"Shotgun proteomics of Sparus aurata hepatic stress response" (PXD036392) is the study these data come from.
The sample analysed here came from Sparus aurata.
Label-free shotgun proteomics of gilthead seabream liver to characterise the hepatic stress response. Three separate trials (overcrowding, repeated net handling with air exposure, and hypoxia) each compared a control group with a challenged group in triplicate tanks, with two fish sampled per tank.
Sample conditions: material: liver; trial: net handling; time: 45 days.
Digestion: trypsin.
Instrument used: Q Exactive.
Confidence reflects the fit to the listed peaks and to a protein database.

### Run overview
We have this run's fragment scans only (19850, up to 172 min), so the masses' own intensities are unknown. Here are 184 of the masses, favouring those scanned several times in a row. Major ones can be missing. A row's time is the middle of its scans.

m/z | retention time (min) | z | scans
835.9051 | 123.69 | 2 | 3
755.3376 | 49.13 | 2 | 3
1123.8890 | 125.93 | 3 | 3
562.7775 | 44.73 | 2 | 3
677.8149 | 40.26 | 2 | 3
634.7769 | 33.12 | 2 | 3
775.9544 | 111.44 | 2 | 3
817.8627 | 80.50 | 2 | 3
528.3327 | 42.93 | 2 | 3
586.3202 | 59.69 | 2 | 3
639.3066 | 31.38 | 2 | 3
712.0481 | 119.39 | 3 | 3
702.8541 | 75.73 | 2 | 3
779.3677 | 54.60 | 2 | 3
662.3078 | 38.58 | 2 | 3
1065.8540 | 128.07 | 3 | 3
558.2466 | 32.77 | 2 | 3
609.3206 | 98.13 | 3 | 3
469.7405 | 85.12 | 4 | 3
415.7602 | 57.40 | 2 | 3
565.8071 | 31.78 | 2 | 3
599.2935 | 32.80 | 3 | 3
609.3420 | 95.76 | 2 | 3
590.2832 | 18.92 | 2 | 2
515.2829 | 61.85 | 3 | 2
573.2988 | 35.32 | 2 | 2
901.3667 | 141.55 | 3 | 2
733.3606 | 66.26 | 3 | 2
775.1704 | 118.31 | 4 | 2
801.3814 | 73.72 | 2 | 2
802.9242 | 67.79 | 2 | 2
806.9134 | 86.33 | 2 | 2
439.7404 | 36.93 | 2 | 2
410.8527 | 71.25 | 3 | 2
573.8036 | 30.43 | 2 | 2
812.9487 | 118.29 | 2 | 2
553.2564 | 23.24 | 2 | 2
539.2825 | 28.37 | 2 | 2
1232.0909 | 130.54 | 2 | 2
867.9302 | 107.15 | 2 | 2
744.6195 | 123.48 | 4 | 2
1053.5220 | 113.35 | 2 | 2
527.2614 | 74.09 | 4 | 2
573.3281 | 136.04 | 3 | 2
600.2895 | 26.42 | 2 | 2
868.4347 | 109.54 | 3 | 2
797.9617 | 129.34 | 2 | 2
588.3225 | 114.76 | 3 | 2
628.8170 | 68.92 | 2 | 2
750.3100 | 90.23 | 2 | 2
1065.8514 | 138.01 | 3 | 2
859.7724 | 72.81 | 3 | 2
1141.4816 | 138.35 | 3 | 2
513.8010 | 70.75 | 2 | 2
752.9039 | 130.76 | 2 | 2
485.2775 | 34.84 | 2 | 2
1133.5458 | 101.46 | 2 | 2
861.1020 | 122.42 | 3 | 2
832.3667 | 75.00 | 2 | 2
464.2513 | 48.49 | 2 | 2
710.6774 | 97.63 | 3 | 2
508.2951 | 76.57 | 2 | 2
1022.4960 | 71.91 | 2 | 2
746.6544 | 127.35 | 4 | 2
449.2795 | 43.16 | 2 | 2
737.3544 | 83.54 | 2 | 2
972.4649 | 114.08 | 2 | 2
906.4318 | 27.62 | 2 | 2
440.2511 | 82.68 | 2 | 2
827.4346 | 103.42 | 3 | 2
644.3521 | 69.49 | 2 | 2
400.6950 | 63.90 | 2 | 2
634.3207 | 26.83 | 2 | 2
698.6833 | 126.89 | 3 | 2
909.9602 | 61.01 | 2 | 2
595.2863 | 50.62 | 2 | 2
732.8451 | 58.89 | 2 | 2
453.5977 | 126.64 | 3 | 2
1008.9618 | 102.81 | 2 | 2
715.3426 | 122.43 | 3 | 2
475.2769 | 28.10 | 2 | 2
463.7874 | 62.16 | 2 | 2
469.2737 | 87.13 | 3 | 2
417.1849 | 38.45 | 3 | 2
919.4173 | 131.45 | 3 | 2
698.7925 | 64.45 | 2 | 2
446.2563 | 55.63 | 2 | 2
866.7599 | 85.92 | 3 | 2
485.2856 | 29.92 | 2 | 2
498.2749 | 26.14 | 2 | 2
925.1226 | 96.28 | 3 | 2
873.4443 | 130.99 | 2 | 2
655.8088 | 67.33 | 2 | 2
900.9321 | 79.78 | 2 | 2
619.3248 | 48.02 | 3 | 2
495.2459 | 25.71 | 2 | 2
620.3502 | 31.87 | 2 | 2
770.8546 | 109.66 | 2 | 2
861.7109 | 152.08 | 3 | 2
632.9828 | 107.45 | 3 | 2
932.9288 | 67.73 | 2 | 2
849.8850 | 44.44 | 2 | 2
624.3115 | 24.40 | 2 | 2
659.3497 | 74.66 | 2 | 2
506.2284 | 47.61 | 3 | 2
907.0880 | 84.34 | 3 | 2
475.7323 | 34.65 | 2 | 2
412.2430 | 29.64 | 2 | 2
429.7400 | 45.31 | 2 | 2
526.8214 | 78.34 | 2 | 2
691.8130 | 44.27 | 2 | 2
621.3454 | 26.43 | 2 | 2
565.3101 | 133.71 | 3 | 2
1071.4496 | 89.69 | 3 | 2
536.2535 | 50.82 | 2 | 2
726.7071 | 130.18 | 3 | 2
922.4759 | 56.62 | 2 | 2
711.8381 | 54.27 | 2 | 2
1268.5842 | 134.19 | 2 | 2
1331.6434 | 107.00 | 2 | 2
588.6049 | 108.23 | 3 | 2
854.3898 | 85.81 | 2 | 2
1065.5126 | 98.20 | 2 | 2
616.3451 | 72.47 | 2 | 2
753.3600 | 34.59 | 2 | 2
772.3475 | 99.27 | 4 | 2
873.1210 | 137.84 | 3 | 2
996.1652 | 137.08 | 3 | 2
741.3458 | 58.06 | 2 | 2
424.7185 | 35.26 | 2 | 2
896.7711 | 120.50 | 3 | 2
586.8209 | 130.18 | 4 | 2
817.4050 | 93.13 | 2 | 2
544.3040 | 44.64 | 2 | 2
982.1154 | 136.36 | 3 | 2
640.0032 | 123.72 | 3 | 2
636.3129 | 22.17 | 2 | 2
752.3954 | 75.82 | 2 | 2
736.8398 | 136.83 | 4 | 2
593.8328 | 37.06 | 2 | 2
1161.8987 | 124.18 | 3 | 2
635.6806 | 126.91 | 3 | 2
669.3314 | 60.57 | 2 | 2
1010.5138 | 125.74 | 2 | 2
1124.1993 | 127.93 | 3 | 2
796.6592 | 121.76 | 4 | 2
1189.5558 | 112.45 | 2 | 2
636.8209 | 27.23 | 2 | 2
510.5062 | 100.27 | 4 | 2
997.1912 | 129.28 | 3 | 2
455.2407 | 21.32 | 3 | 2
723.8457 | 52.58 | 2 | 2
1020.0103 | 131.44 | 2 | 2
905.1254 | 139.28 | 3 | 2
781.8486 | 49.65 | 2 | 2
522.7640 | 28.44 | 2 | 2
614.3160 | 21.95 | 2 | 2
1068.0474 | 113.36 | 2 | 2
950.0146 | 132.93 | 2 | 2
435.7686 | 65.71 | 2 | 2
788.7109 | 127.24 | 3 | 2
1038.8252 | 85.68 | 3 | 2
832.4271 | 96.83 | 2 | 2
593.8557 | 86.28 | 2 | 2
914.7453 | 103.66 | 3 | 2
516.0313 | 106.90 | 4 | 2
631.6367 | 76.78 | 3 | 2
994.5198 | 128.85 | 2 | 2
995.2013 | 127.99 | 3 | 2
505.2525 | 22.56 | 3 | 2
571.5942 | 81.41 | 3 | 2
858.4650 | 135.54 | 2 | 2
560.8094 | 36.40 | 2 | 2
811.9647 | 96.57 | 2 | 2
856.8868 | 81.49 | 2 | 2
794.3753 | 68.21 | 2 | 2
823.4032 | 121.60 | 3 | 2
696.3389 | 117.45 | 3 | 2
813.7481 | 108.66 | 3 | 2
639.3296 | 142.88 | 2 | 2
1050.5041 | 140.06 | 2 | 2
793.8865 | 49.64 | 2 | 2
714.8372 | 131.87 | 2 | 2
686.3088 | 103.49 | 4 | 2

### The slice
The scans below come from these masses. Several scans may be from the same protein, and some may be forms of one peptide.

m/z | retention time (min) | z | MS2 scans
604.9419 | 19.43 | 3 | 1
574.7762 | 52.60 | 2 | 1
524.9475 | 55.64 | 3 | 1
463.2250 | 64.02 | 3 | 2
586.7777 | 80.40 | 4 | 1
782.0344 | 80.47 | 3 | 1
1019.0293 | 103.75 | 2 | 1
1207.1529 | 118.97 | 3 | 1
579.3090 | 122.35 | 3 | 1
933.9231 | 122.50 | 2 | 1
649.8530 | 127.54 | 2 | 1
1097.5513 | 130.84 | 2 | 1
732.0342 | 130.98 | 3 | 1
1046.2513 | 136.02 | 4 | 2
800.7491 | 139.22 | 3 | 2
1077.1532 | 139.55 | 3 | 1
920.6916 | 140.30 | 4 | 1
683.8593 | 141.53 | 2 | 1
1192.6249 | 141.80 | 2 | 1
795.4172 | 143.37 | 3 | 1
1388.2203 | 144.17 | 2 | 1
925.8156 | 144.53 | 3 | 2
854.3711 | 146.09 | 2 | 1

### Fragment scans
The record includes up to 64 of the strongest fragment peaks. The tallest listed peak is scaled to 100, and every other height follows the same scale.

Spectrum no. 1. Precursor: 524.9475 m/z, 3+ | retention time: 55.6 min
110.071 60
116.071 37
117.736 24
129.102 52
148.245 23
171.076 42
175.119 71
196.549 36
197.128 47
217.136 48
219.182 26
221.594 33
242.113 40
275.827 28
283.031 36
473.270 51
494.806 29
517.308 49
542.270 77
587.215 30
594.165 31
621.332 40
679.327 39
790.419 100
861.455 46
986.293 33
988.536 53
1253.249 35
Suggested sequence: no peptide assigned

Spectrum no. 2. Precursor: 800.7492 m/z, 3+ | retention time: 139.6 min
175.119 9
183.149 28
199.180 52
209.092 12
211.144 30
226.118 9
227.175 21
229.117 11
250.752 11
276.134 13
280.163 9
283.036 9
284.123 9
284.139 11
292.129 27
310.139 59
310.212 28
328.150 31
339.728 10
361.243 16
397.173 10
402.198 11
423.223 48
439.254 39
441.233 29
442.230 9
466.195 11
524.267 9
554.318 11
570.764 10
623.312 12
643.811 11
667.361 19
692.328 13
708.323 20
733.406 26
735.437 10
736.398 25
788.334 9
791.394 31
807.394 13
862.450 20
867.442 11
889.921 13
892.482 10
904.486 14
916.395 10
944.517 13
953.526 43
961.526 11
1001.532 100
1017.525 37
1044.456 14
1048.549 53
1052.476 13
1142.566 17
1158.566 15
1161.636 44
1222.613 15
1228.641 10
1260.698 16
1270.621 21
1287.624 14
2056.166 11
Suggested sequence: LLSDGHLMFQQIPLVEIDGM[+15.9949]K (98%)
Peak assignments: 199.180: a2, 953.526: y9-CH4SO, 1017.525: y9, 736.398: b7, 227.175: b2, 1270.621: b11, 708.323: y6, 1142.566: b10, 807.394: y7, 623.312: b6, 466.195: y4, 402.198: y4-CH4SO, 867.442: b8

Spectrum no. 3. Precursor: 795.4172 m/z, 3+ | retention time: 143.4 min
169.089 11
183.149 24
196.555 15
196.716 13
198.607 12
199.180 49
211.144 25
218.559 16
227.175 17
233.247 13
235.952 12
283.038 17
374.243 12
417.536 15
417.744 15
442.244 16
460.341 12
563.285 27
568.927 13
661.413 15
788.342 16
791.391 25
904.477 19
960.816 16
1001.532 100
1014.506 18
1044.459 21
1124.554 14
Relative to scan 2, this peptide measures about 16.00 Da lighter. Shared peaks include scan 2's b2. Moved by the same mass: scan 2's y7 to 791.391, y9 to 1001.532.
Suggested sequence: LLSDGHLMFQQIPLVEIDGMK (90%)
Peak assignments: 1001.532: y9, 199.180: a2, 563.285: y5, 791.391: y7, 211.144: internal IP, 183.149: internal IP-CO, 904.477: y8, 1014.506: b9, 227.175: b2, 1124.554: b10-H2O

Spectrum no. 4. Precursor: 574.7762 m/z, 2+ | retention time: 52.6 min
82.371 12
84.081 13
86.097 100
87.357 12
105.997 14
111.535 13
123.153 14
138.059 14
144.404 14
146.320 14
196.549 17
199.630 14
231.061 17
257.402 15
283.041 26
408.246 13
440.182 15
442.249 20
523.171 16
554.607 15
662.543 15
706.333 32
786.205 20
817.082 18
Suggested sequence: DDLVLEDSSR (60%)
Peak assignments: 86.097: Imm-L/I, 706.333: y6, 231.061: b2

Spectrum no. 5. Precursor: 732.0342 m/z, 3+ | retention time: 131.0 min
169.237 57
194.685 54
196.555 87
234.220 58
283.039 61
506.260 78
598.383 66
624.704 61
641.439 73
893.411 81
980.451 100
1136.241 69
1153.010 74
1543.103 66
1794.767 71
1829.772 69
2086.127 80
Suggested sequence: LMGVESVLVTNASGGIC[+57.0215]PDFK (60%)
Peak assignments: 980.451: y9, 893.411: y8, 506.260: y4

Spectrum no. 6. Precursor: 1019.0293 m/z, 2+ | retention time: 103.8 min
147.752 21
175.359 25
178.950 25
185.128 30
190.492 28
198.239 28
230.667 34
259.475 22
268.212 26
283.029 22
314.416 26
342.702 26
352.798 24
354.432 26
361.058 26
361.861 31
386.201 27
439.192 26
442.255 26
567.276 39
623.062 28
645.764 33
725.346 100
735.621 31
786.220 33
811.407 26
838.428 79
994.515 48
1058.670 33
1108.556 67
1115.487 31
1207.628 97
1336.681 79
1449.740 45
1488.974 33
Suggested sequence: LASTGGTLEVNGVLSAYEQK (90%)
Peak assignments: 725.346: y6, 1207.628: y11, 838.428: y7, 1336.681: y12, 1108.556: y10, 994.515: y9, 1449.740: y13, 567.276: y4, 185.128: b2, 386.201: y3-H2O

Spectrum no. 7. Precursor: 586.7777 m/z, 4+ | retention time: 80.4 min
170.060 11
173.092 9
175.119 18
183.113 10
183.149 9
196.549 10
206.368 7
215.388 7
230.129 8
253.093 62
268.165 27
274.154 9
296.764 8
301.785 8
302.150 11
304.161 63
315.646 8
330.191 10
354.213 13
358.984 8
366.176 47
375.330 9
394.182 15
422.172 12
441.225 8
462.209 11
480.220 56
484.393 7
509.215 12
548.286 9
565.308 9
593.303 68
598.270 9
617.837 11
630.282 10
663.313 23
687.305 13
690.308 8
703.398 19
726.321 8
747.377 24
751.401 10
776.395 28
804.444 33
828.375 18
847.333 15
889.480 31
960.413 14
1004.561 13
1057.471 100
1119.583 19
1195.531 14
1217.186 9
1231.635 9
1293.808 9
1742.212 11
Suggested sequence: DHINLPGFAGQHPLC[+57.0215]GPNDER (99%)
Peak assignments: 1057.471: y9, 593.303: b5, 304.161: y2, 253.093: b2, 480.220: b4, 366.176: b3, 268.165: internal LPG, 747.377: b7, 175.119: y1, 394.182: internal AGQH, 847.333: y7, 960.413: y8, 687.305: y6, 462.209: b4-H2O, 302.150: internal PGF, 630.282: y5, 565.308: a5, 315.646: y5++, 690.308: y12++

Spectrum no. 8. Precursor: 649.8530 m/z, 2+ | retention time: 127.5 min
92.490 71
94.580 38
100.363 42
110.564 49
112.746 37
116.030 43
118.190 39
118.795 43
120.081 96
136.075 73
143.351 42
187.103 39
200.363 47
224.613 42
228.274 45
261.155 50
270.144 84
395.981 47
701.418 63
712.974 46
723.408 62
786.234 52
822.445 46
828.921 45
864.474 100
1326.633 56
Suggested sequence: SSLFYVDLIGGK (90%)
Peak assignments: 864.474: y8, 120.081: Imm-F, 270.144: b3-H2O, 136.075: Imm-Y, 701.418: y7, 261.155: y3

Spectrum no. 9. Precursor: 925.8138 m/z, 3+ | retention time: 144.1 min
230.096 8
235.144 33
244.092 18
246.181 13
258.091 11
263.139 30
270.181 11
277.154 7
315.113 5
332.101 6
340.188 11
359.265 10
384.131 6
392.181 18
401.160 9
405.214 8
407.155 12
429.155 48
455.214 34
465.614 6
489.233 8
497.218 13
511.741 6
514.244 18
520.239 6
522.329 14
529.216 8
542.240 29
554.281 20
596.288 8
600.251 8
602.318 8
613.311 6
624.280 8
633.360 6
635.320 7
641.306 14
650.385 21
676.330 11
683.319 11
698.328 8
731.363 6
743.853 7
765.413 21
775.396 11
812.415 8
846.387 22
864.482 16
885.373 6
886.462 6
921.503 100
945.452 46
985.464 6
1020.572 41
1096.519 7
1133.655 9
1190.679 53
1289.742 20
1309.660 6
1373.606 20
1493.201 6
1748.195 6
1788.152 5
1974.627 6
Suggested sequence: YVEPIEDVPC[+57.0215]GNIVGLVGVDQYLVK (99%)
Peak assignments: 921.503: y8, 1190.679: y11, 429.155: internal PC[+57.0215]GN, 945.452: b8, 1020.572: y9, 455.214: internal PIED, 235.144: a2, 263.139: b2, 542.240: internal PC[+57.0215]GNI, 846.387: b7, 765.413: y6, 650.385: y5, 1373.606: b12, 1289.742: y12, 554.281: internal PIEDV, 244.092: internal DQ, 392.181: b3, 864.482: y7, 522.329: y4, 641.306: internal PC[+57.0215]GNIV, 246.181: y2, 407.155: internal DQY, 258.091: internal PC[+57.0215], 270.181: internal IVG, 340.188: internal EPI, 359.265: y3, 1133.655: y10, 230.096: internal PC[+57.0215]-CO, 602.318: b5, 489.233: b4, 405.214: internal QYL, 277.154: internal YL, 520.239: internal DQYL, 633.360: y5-NH3, 731.363: b6, 332.101: internal C[+57.0215]GN, 315.113: internal PC[+57.0215]G

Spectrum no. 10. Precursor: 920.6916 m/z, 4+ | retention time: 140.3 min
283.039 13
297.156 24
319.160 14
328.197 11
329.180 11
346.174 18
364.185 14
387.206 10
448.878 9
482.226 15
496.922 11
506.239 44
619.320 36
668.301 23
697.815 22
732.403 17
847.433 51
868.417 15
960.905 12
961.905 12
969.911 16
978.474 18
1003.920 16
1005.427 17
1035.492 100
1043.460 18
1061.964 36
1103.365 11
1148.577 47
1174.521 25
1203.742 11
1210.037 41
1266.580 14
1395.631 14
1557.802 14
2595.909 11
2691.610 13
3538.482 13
Suggested sequence: AIIDC[+57.0215]GFEHPSEVQHEC[+57.0215]IPQAILGMDILC[+57.0215]QAK (90%)
Peak assignments: 1035.492: y9, 847.433: y7, 1148.577: y10, 506.239: y4, 1210.037: b21++, 619.320: y5, 1061.964: b18++, 1174.521: b20++, 297.156: internal PQA, 1043.460: b9, 978.474: y8, 732.403: y6, 1005.427: b17++, 1266.580: b22++, 1557.802: y14, 329.180: y3-NH3, 328.197: y3-H2O, 387.206: internal ILC[+57.0215]

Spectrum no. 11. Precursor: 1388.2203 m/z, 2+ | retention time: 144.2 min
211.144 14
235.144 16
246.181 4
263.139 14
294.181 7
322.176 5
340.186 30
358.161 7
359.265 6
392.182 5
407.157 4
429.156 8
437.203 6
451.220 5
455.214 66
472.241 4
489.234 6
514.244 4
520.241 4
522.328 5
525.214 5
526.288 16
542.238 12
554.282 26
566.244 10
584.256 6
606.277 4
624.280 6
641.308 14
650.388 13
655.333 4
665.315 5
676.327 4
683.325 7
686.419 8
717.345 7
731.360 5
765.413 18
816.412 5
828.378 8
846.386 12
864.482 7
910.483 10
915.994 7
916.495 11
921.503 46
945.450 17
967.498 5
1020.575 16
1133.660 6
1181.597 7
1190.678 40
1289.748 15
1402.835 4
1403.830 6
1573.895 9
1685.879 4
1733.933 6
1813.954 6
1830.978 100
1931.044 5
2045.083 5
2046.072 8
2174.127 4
Same neutral mass as scan 9, at another charge and at about the same time. Recurring here: scan 9's y5, y6, y7, y8, y9, y10, y11 and y12.
Suggested sequence: YVEPIEDVPC[+57.0215]GNIVGLVGVDQYLVK (99%)
Peak assignments: 1830.978: y17, 455.214: internal PIED, 921.503: y8, 1190.678: y11, 340.186: internal EPI, 554.282: internal PIEDV, 765.413: y6, 945.450: b8, 235.144: a2, 1020.575: y9, 1289.748: y12, 211.144: internal PI, 263.139: b2, 641.308: internal PC[+57.0215]GNIV, 650.388: y5, 542.238: internal PC[+57.0215]GNI, 846.386: b7, 916.495: y17++ M+1, 1573.895: y15, 2046.072: y19 M+1, 429.156: internal PC[+57.0215]GN, 828.378: b7-H2O, 915.994: y17++, 864.482: y7, 358.161: internal IED, 1813.954: y17-NH3, 489.234: b4, 359.265: y3, 1733.933: y16, 1403.830: y13 M+1, 1133.660: y10, 731.360: b6, 322.176: internal EPI-H2O, 522.328: y4, 2045.083: y19, 392.182: b3, 2174.127: y20, 520.241: internal DQYL, 407.157: internal DQY, 1402.835: y13, 246.181: y2

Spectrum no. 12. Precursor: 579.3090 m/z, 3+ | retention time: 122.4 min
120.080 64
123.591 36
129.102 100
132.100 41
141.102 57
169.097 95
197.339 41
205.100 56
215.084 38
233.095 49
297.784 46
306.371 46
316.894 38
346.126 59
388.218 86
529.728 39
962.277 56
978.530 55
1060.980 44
Suggested sequence: MTMIPAIDSFLKPGSK (60%)
Peak assignments: 129.102: y1-H2O, 388.218: y4, 120.080: Imm-F, 346.126: b3-H2O, 205.100: a2, 978.530: y9, 233.095: b2, 215.084: b2-H2O

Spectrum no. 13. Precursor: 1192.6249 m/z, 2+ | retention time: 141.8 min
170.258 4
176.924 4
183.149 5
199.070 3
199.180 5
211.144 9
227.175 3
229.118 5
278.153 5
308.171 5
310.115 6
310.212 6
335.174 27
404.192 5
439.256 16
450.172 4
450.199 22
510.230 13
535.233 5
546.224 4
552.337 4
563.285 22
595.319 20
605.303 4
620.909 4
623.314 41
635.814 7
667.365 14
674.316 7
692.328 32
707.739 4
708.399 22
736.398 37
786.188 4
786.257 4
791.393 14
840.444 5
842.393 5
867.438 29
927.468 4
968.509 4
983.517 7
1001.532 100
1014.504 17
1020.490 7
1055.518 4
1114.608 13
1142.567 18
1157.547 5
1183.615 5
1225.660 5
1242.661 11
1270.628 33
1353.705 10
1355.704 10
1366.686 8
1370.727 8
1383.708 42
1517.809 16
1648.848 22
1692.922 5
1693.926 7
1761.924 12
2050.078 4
The same neutral mass as scan 3, in a different charge state, but 2 min earlier. The peaks in common include that scan's b2, b9, y5, y7 and y9.
Suggested sequence: LLSDGHLMFQQIPLVEIDGMK (99%)
Peak assignments: 1001.532: y9, 1383.708: b12, 623.314: b6, 736.398: b7, 1270.628: b11, 692.328: y6, 867.438: b8, 335.174: y3, 708.399: a7, 1648.848: y14, 563.285: y5, 450.199: y4, 595.319: a6, 1142.567: b10, 1014.504: b9, 1517.809: y13, 439.256: internal PLVE, 667.365: internal PLVEID, 791.393: y7, 1114.608: y10, 1761.924: y15, 1242.661: y11, 1353.705: y12-NH3, 1355.704: a12, 211.144: internal IP, 1366.686: b12-NH3, 1370.727: y12, 635.814: b11++, 674.316: y6-H2O, 1693.926: b15 M+1, 983.517: y9-H2O, 310.212: internal PLV, 310.115: internal DGH, 535.233: internal MFQQ, 1183.615: precursor-H2O++, 404.192: internal FQQ, 278.153: y2, 229.118: internal VE, 1692.922: b15, 1225.660: y11-NH3, 183.149: internal IP-CO, 308.171: internal GHL, 199.180: a2, 552.337: internal PLVEI, 2050.078: b18, 605.303: b6-H2O, 227.175: b2

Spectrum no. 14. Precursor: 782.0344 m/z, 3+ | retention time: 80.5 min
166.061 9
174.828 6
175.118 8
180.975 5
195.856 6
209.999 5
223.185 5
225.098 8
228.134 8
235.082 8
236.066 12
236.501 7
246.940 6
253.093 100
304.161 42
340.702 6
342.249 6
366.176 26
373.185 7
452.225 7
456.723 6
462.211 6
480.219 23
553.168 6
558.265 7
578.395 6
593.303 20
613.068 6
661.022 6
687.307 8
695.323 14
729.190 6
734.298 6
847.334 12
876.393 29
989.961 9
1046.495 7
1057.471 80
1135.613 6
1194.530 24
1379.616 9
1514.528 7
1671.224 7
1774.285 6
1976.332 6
Same neutral mass as scan 7, in a different charge state and at about the same time. The peaks in common include scan 7's b3, b4, b5, y1, y2, y6, y7 and y9.
Suggested sequence: DHINLPGFAGQHPLC[+57.0215]GPNDER (99%)
Peak assignments: 253.093: b2, 1057.471: y9, 304.161: y2, 876.393: y16++, 366.176: b3, 1194.530: y10, 480.219: b4, 593.303: b5, 847.334: y7, 989.961: y18++, 1379.616: y12, 225.098: a2, 687.307: y6, 235.082: b2-H2O, 228.134: internal IN, 175.118: y1, 1046.495: y19++, 452.225: a4, 558.265: internal PGFAGQ, 373.185: internal PGFA, 462.211: b4-H2O

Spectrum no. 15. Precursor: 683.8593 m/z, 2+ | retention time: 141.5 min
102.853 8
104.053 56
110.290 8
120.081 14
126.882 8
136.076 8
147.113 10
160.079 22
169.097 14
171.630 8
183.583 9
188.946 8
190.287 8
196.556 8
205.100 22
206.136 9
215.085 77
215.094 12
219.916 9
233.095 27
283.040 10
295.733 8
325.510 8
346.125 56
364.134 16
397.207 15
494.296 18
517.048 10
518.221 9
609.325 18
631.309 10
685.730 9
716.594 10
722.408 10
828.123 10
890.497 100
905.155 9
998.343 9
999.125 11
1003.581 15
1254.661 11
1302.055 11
Suggested sequence: MTMIPAIDSFLK (99%)
Peak assignments: 890.497: y8, 215.085: b2-H2O, 104.053: Imm-M, 346.125: b3-H2O, 233.095: b2, 205.100: a2, 494.296: y4, 609.325: y5, 364.134: b3, 1003.581: y9, 397.207: internal PAID, 169.097: internal PA, 120.081: Imm-F, 722.408: y6, 631.309: internal PAIDSF, 147.113: y1

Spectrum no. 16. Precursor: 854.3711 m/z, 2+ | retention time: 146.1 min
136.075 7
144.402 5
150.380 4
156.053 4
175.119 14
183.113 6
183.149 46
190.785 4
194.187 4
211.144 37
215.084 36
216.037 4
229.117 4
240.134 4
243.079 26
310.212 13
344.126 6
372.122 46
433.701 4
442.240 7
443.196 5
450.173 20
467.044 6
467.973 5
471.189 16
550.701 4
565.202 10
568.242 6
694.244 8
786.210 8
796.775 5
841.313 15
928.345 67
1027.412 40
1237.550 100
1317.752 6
Suggested sequence: C[+39.9949]VEVPIVSFEDC[+57.0215]DR (75%)
Peak assignments: 1237.550: y10, 928.345: y7, 183.149: internal PI-CO, 372.122: b3, 1027.412: y8, 211.144: internal PI, 215.084: a2, 243.079: b2, 450.173: y3, 471.189: b4, 841.313: y6, 175.119: y1, 310.212: internal VPI, 565.202: y4, 694.244: y5, 568.242: b5, 344.126: a3, 443.196: a4, 229.117: internal VE

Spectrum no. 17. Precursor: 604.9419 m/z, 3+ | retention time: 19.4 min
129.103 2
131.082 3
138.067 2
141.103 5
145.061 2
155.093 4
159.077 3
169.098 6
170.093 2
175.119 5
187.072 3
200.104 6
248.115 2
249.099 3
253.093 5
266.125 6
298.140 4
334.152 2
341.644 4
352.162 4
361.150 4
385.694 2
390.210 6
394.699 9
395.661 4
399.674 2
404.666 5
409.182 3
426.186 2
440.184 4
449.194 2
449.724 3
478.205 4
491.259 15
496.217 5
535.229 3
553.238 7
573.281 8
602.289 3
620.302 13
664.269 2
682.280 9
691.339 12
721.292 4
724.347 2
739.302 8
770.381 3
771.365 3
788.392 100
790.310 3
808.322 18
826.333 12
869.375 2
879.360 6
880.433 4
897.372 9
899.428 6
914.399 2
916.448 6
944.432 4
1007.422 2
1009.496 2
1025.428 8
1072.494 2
Suggested sequence: HDVGSGEGSAQPAETGSAR (99%)
Peak assignments: 788.392: y8, 808.322: b9-H2O, 491.259: y5, 620.302: y6, 691.339: y7, 826.333: b9, 394.699: y8++, 682.280: b7, 897.372: b10, 1025.428: b11, 739.302: b8, 553.238: b6, 899.428: y9-NH3, 390.210: y4, 879.360: b10-H2O, 200.104: internal AQ, 916.448: y9, 169.098: internal PA, 253.093: b2, 141.103: internal PA-CO, 496.217: b5, 404.666: b9-H2O++, 175.119: y1, 440.184: b10-H2O++, 341.644: b7++, 298.140: internal PAE, 361.150: b8-H2O++, 352.162: b3, 478.205: b5-H2O, 721.292: b8-H2O, 449.724: y9-H2O++, 131.082: internal SA-CO, 159.077: internal SA, 409.182: b4, 535.229: b6-H2O, 187.072: internal GE, 602.289: y6-H2O, 771.365: y8-NH3, 770.381: y8-H2O, 869.375: a10, 334.152: b3-H2O, 1007.422: b11-H2O, 664.269: b7-H2O, 385.694: y8-H2O++, 145.061: internal GS, 449.194: b10++

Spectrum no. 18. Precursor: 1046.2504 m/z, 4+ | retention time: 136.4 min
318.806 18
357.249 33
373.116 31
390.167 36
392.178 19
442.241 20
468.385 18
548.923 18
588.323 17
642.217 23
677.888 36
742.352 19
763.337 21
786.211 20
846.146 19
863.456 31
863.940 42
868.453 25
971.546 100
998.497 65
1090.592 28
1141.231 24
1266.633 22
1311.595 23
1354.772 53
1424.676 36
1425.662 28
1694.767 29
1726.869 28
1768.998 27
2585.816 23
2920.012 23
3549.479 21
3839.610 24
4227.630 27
Suggested sequence: SNTGGQAFPQC[+57.0215]VFDHWQILPGDPC[+57.0215]DPASKPGIVVTETR (60%)
Peak assignments: 971.546: y9, 998.497: y19++, 1354.772: y13, 863.940: y16++, 677.888: y13++, 373.116: internal DPC[+57.0215], 1726.869: y16, 642.217: internal PGDPC[+57.0215]D, 763.337: b8

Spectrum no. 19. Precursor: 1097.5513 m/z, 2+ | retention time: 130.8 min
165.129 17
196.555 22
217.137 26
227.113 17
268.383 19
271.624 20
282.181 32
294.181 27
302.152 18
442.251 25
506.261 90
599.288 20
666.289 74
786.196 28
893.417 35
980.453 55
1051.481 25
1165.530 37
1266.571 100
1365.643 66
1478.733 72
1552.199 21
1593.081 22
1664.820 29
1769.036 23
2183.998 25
Suggested sequence: LMGVESVLVTNASGGIC[+57.0215]PDFK (99%)
Peak assignments: 1266.571: y12, 506.261: y4, 666.289: y5, 1478.733: y14, 1365.643: y13, 980.453: y9, 1165.530: y11, 893.417: y8, 1664.820: y16, 294.181: y2, 217.137: a2, 1051.481: y10, 599.288: b6-H2O, 302.152: b3

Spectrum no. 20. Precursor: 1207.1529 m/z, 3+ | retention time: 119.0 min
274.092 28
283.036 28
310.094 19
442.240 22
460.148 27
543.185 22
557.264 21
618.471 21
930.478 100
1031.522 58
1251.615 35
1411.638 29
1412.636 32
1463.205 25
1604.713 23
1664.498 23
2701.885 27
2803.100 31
Suggested sequence: NFDAGWC[+57.0215]SM[+15.9949]GASSNPC[+57.0215]SDTFC[+57.0215]GYTPESEIEVK (60%)
Peak assignments: 930.478: y8, 1031.522: y9, 1251.615: y11, 1412.636: y12 M+1, 1411.638: y12, 460.148: internal PC[+57.0215]SD

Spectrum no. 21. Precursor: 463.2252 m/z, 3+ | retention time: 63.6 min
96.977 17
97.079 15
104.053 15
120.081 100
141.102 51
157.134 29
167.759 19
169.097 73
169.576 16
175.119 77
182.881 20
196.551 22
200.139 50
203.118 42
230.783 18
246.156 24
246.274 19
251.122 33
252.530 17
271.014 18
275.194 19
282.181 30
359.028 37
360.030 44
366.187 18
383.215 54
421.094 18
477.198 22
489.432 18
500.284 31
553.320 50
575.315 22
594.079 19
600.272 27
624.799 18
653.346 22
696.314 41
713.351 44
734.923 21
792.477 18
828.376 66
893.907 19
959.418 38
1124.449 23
Suggested sequence: PAIFMDC[+57.0215]GIHAR (99%)
Peak assignments: 120.081: Imm-F, 175.119: y1, 169.097: b2, 828.376: y7, 383.215: y3, 141.102: a2, 553.320: y5, 713.351: y6, 959.418: y8, 282.181: b3, 246.156: y2, 366.187: y3-NH3, 104.053: Imm-M

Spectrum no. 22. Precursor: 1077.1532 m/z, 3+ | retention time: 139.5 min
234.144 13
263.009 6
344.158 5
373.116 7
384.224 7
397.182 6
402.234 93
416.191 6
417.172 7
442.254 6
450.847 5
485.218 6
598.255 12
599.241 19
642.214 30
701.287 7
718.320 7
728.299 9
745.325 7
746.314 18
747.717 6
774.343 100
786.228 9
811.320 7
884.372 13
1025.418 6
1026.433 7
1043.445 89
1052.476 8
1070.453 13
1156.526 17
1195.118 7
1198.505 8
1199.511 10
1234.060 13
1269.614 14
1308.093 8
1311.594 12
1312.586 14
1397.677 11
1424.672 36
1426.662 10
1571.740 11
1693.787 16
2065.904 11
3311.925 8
Suggested sequence: SNTGGQAFPQC[+57.0215]VFDHWQILPGDPC[+57.0215]DPASK (90%)
Peak assignments: 774.343: y7, 402.234: y4, 1043.445: y10, 642.214: internal PGDPC[+57.0215]D, 599.241: b7-NH3, 746.314: b8-NH3, 1156.526: y11, 1269.614: y12, 234.144: y2, 1234.060: y21++, 598.255: b7-H2O, 1397.677: y13, 373.116: internal DPC[+57.0215], 384.224: y4-H2O, 417.172: b5, 745.325: b8-H2O, 485.218: internal PQC[+57.0215]V, 344.158: internal TGGQ

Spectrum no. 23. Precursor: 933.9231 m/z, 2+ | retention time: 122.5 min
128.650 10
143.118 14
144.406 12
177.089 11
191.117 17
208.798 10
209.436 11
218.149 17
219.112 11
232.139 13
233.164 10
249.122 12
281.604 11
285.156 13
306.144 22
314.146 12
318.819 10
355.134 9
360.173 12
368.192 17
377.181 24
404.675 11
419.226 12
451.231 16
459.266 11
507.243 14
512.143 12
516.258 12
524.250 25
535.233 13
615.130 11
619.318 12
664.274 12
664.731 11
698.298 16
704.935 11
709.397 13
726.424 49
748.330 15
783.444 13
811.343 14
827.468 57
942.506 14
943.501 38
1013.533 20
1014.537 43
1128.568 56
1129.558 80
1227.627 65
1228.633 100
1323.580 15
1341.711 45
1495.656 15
Suggested sequence: AVNSPWC[+57.0215]QLFDESDAK (90%)
Peak assignments: 218.149: y2, 451.231: b5-H2O, 1495.656: y12, 748.330: y12++, 811.343: y7, 143.118: a2, 285.156: b3, 664.274: y6
Likely also present: AFTGFIVDADTPGIQVGR (2+, m/z 932.48): 219.112: b2, 232.139: y2, 377.181: b4, 459.266: y4, 524.250: b5, 726.424: y7, 827.468: y8, 1013.533: y10, 1128.568: y11, 1227.627: y12

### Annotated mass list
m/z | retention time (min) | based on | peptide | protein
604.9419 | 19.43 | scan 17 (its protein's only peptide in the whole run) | HDVGSGEGSAQPAETGSAR | IARS2 (rests on one peptide)
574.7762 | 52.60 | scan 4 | DDLVLEDSSR (uncertain) | ATP2A2, if the peptide is right
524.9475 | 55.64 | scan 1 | no label | -
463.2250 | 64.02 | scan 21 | PAIFMDC[+57.0215]GIHAR | CPB1
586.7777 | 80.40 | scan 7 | DHINLPGFAGQHPLC[+57.0215]GPNDER | pnp4b
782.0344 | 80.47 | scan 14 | DHINLPGFAGQHPLC[+57.0215]GPNDER | pnp4b
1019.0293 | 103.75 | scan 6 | LASTGGTLEVNGVLSAYEQK | Saxitoxin and tetrodotoxin-binding protein 1-like (A0A671UWA6)
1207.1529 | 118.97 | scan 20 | NFDAGWC[+57.0215]SM[+15.9949]GASSNPC[+57.0215]SDTFC[+57.0215]GYTPESEIEVK (uncertain) | CPB1, if the peptide is right
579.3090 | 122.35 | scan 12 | MTMIPAIDSFLKPGSK (uncertain) | Glutathione S-transferase (A0A671YM61), if the peptide is right
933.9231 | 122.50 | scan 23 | AVNSPWC[+57.0215]QLFDESDAK | Multiple inositol polyphosphate phosphatase 1 (A0A671WVJ6)
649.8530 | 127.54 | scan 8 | SSLFYVDLIGGK | apeh
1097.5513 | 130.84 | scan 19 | LMGVESVLVTNASGGIC[+57.0215]PDFK | pnp4b
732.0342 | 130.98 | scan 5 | LMGVESVLVTNASGGIC[+57.0215]PDFK (uncertain) | pnp4b, if the peptide is right
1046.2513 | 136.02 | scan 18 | SNTGGQAFPQC[+57.0215]VFDHWQILPGDPC[+57.0215]DPASKPGIVVTETR (uncertain) | EEF2, if the peptide is right
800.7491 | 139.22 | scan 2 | LLSDGHLMFQQIPLVEIDGM[+15.9949]K | Glutathione S-transferase (A0A671YM61)
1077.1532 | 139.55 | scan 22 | SNTGGQAFPQC[+57.0215]VFDHWQILPGDPC[+57.0215]DPASK | EEF2
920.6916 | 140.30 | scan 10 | AIIDC[+57.0215]GFEHPSEVQHEC[+57.0215]IPQAILGMDILC[+57.0215]QAK | DDX39A
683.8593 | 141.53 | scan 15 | MTMIPAIDSFLK | Glutathione S-transferase (A0A671YM61)
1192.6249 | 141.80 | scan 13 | LLSDGHLMFQQIPLVEIDGMK | Glutathione S-transferase (A0A671YM61)
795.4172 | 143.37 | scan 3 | LLSDGHLMFQQIPLVEIDGMK | Glutathione S-transferase (A0A671YM61)
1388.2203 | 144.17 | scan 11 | YVEPIEDVPC[+57.0215]GNIVGLVGVDQYLVK | EEF2
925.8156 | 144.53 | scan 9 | YVEPIEDVPC[+57.0215]GNIVGLVGVDQYLVK | EEF2
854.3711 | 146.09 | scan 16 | C[+39.9949]VEVPIVSFEDC[+57.0215]DR (uncertain) | trypsin (A0A671WIX1), if the peptide is right

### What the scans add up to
- Scans 2, 3, 13 and 15: 2 peptides of Glutathione S-transferase (LOC115596412, A0A671YM61). These scans cover residues 118-138 and 258-269 of its 297 residues. Scan 12 may belong here too.
- Scans 7, 14 and 19: 2 peptides of Purine nucleoside phosphorylase (pnp4b, A0A671UJG9). These scans cover residues 106-126 and 135-155 of its 291 residues. Scan 5 may belong here too.
- Scans 9, 11 and 22: 2 peptides of Elongation factor 2 (EEF2, A0A671UK57). These scans cover residues 459-483 and 804-832 of its 860 residues. Scan 18 may belong here too.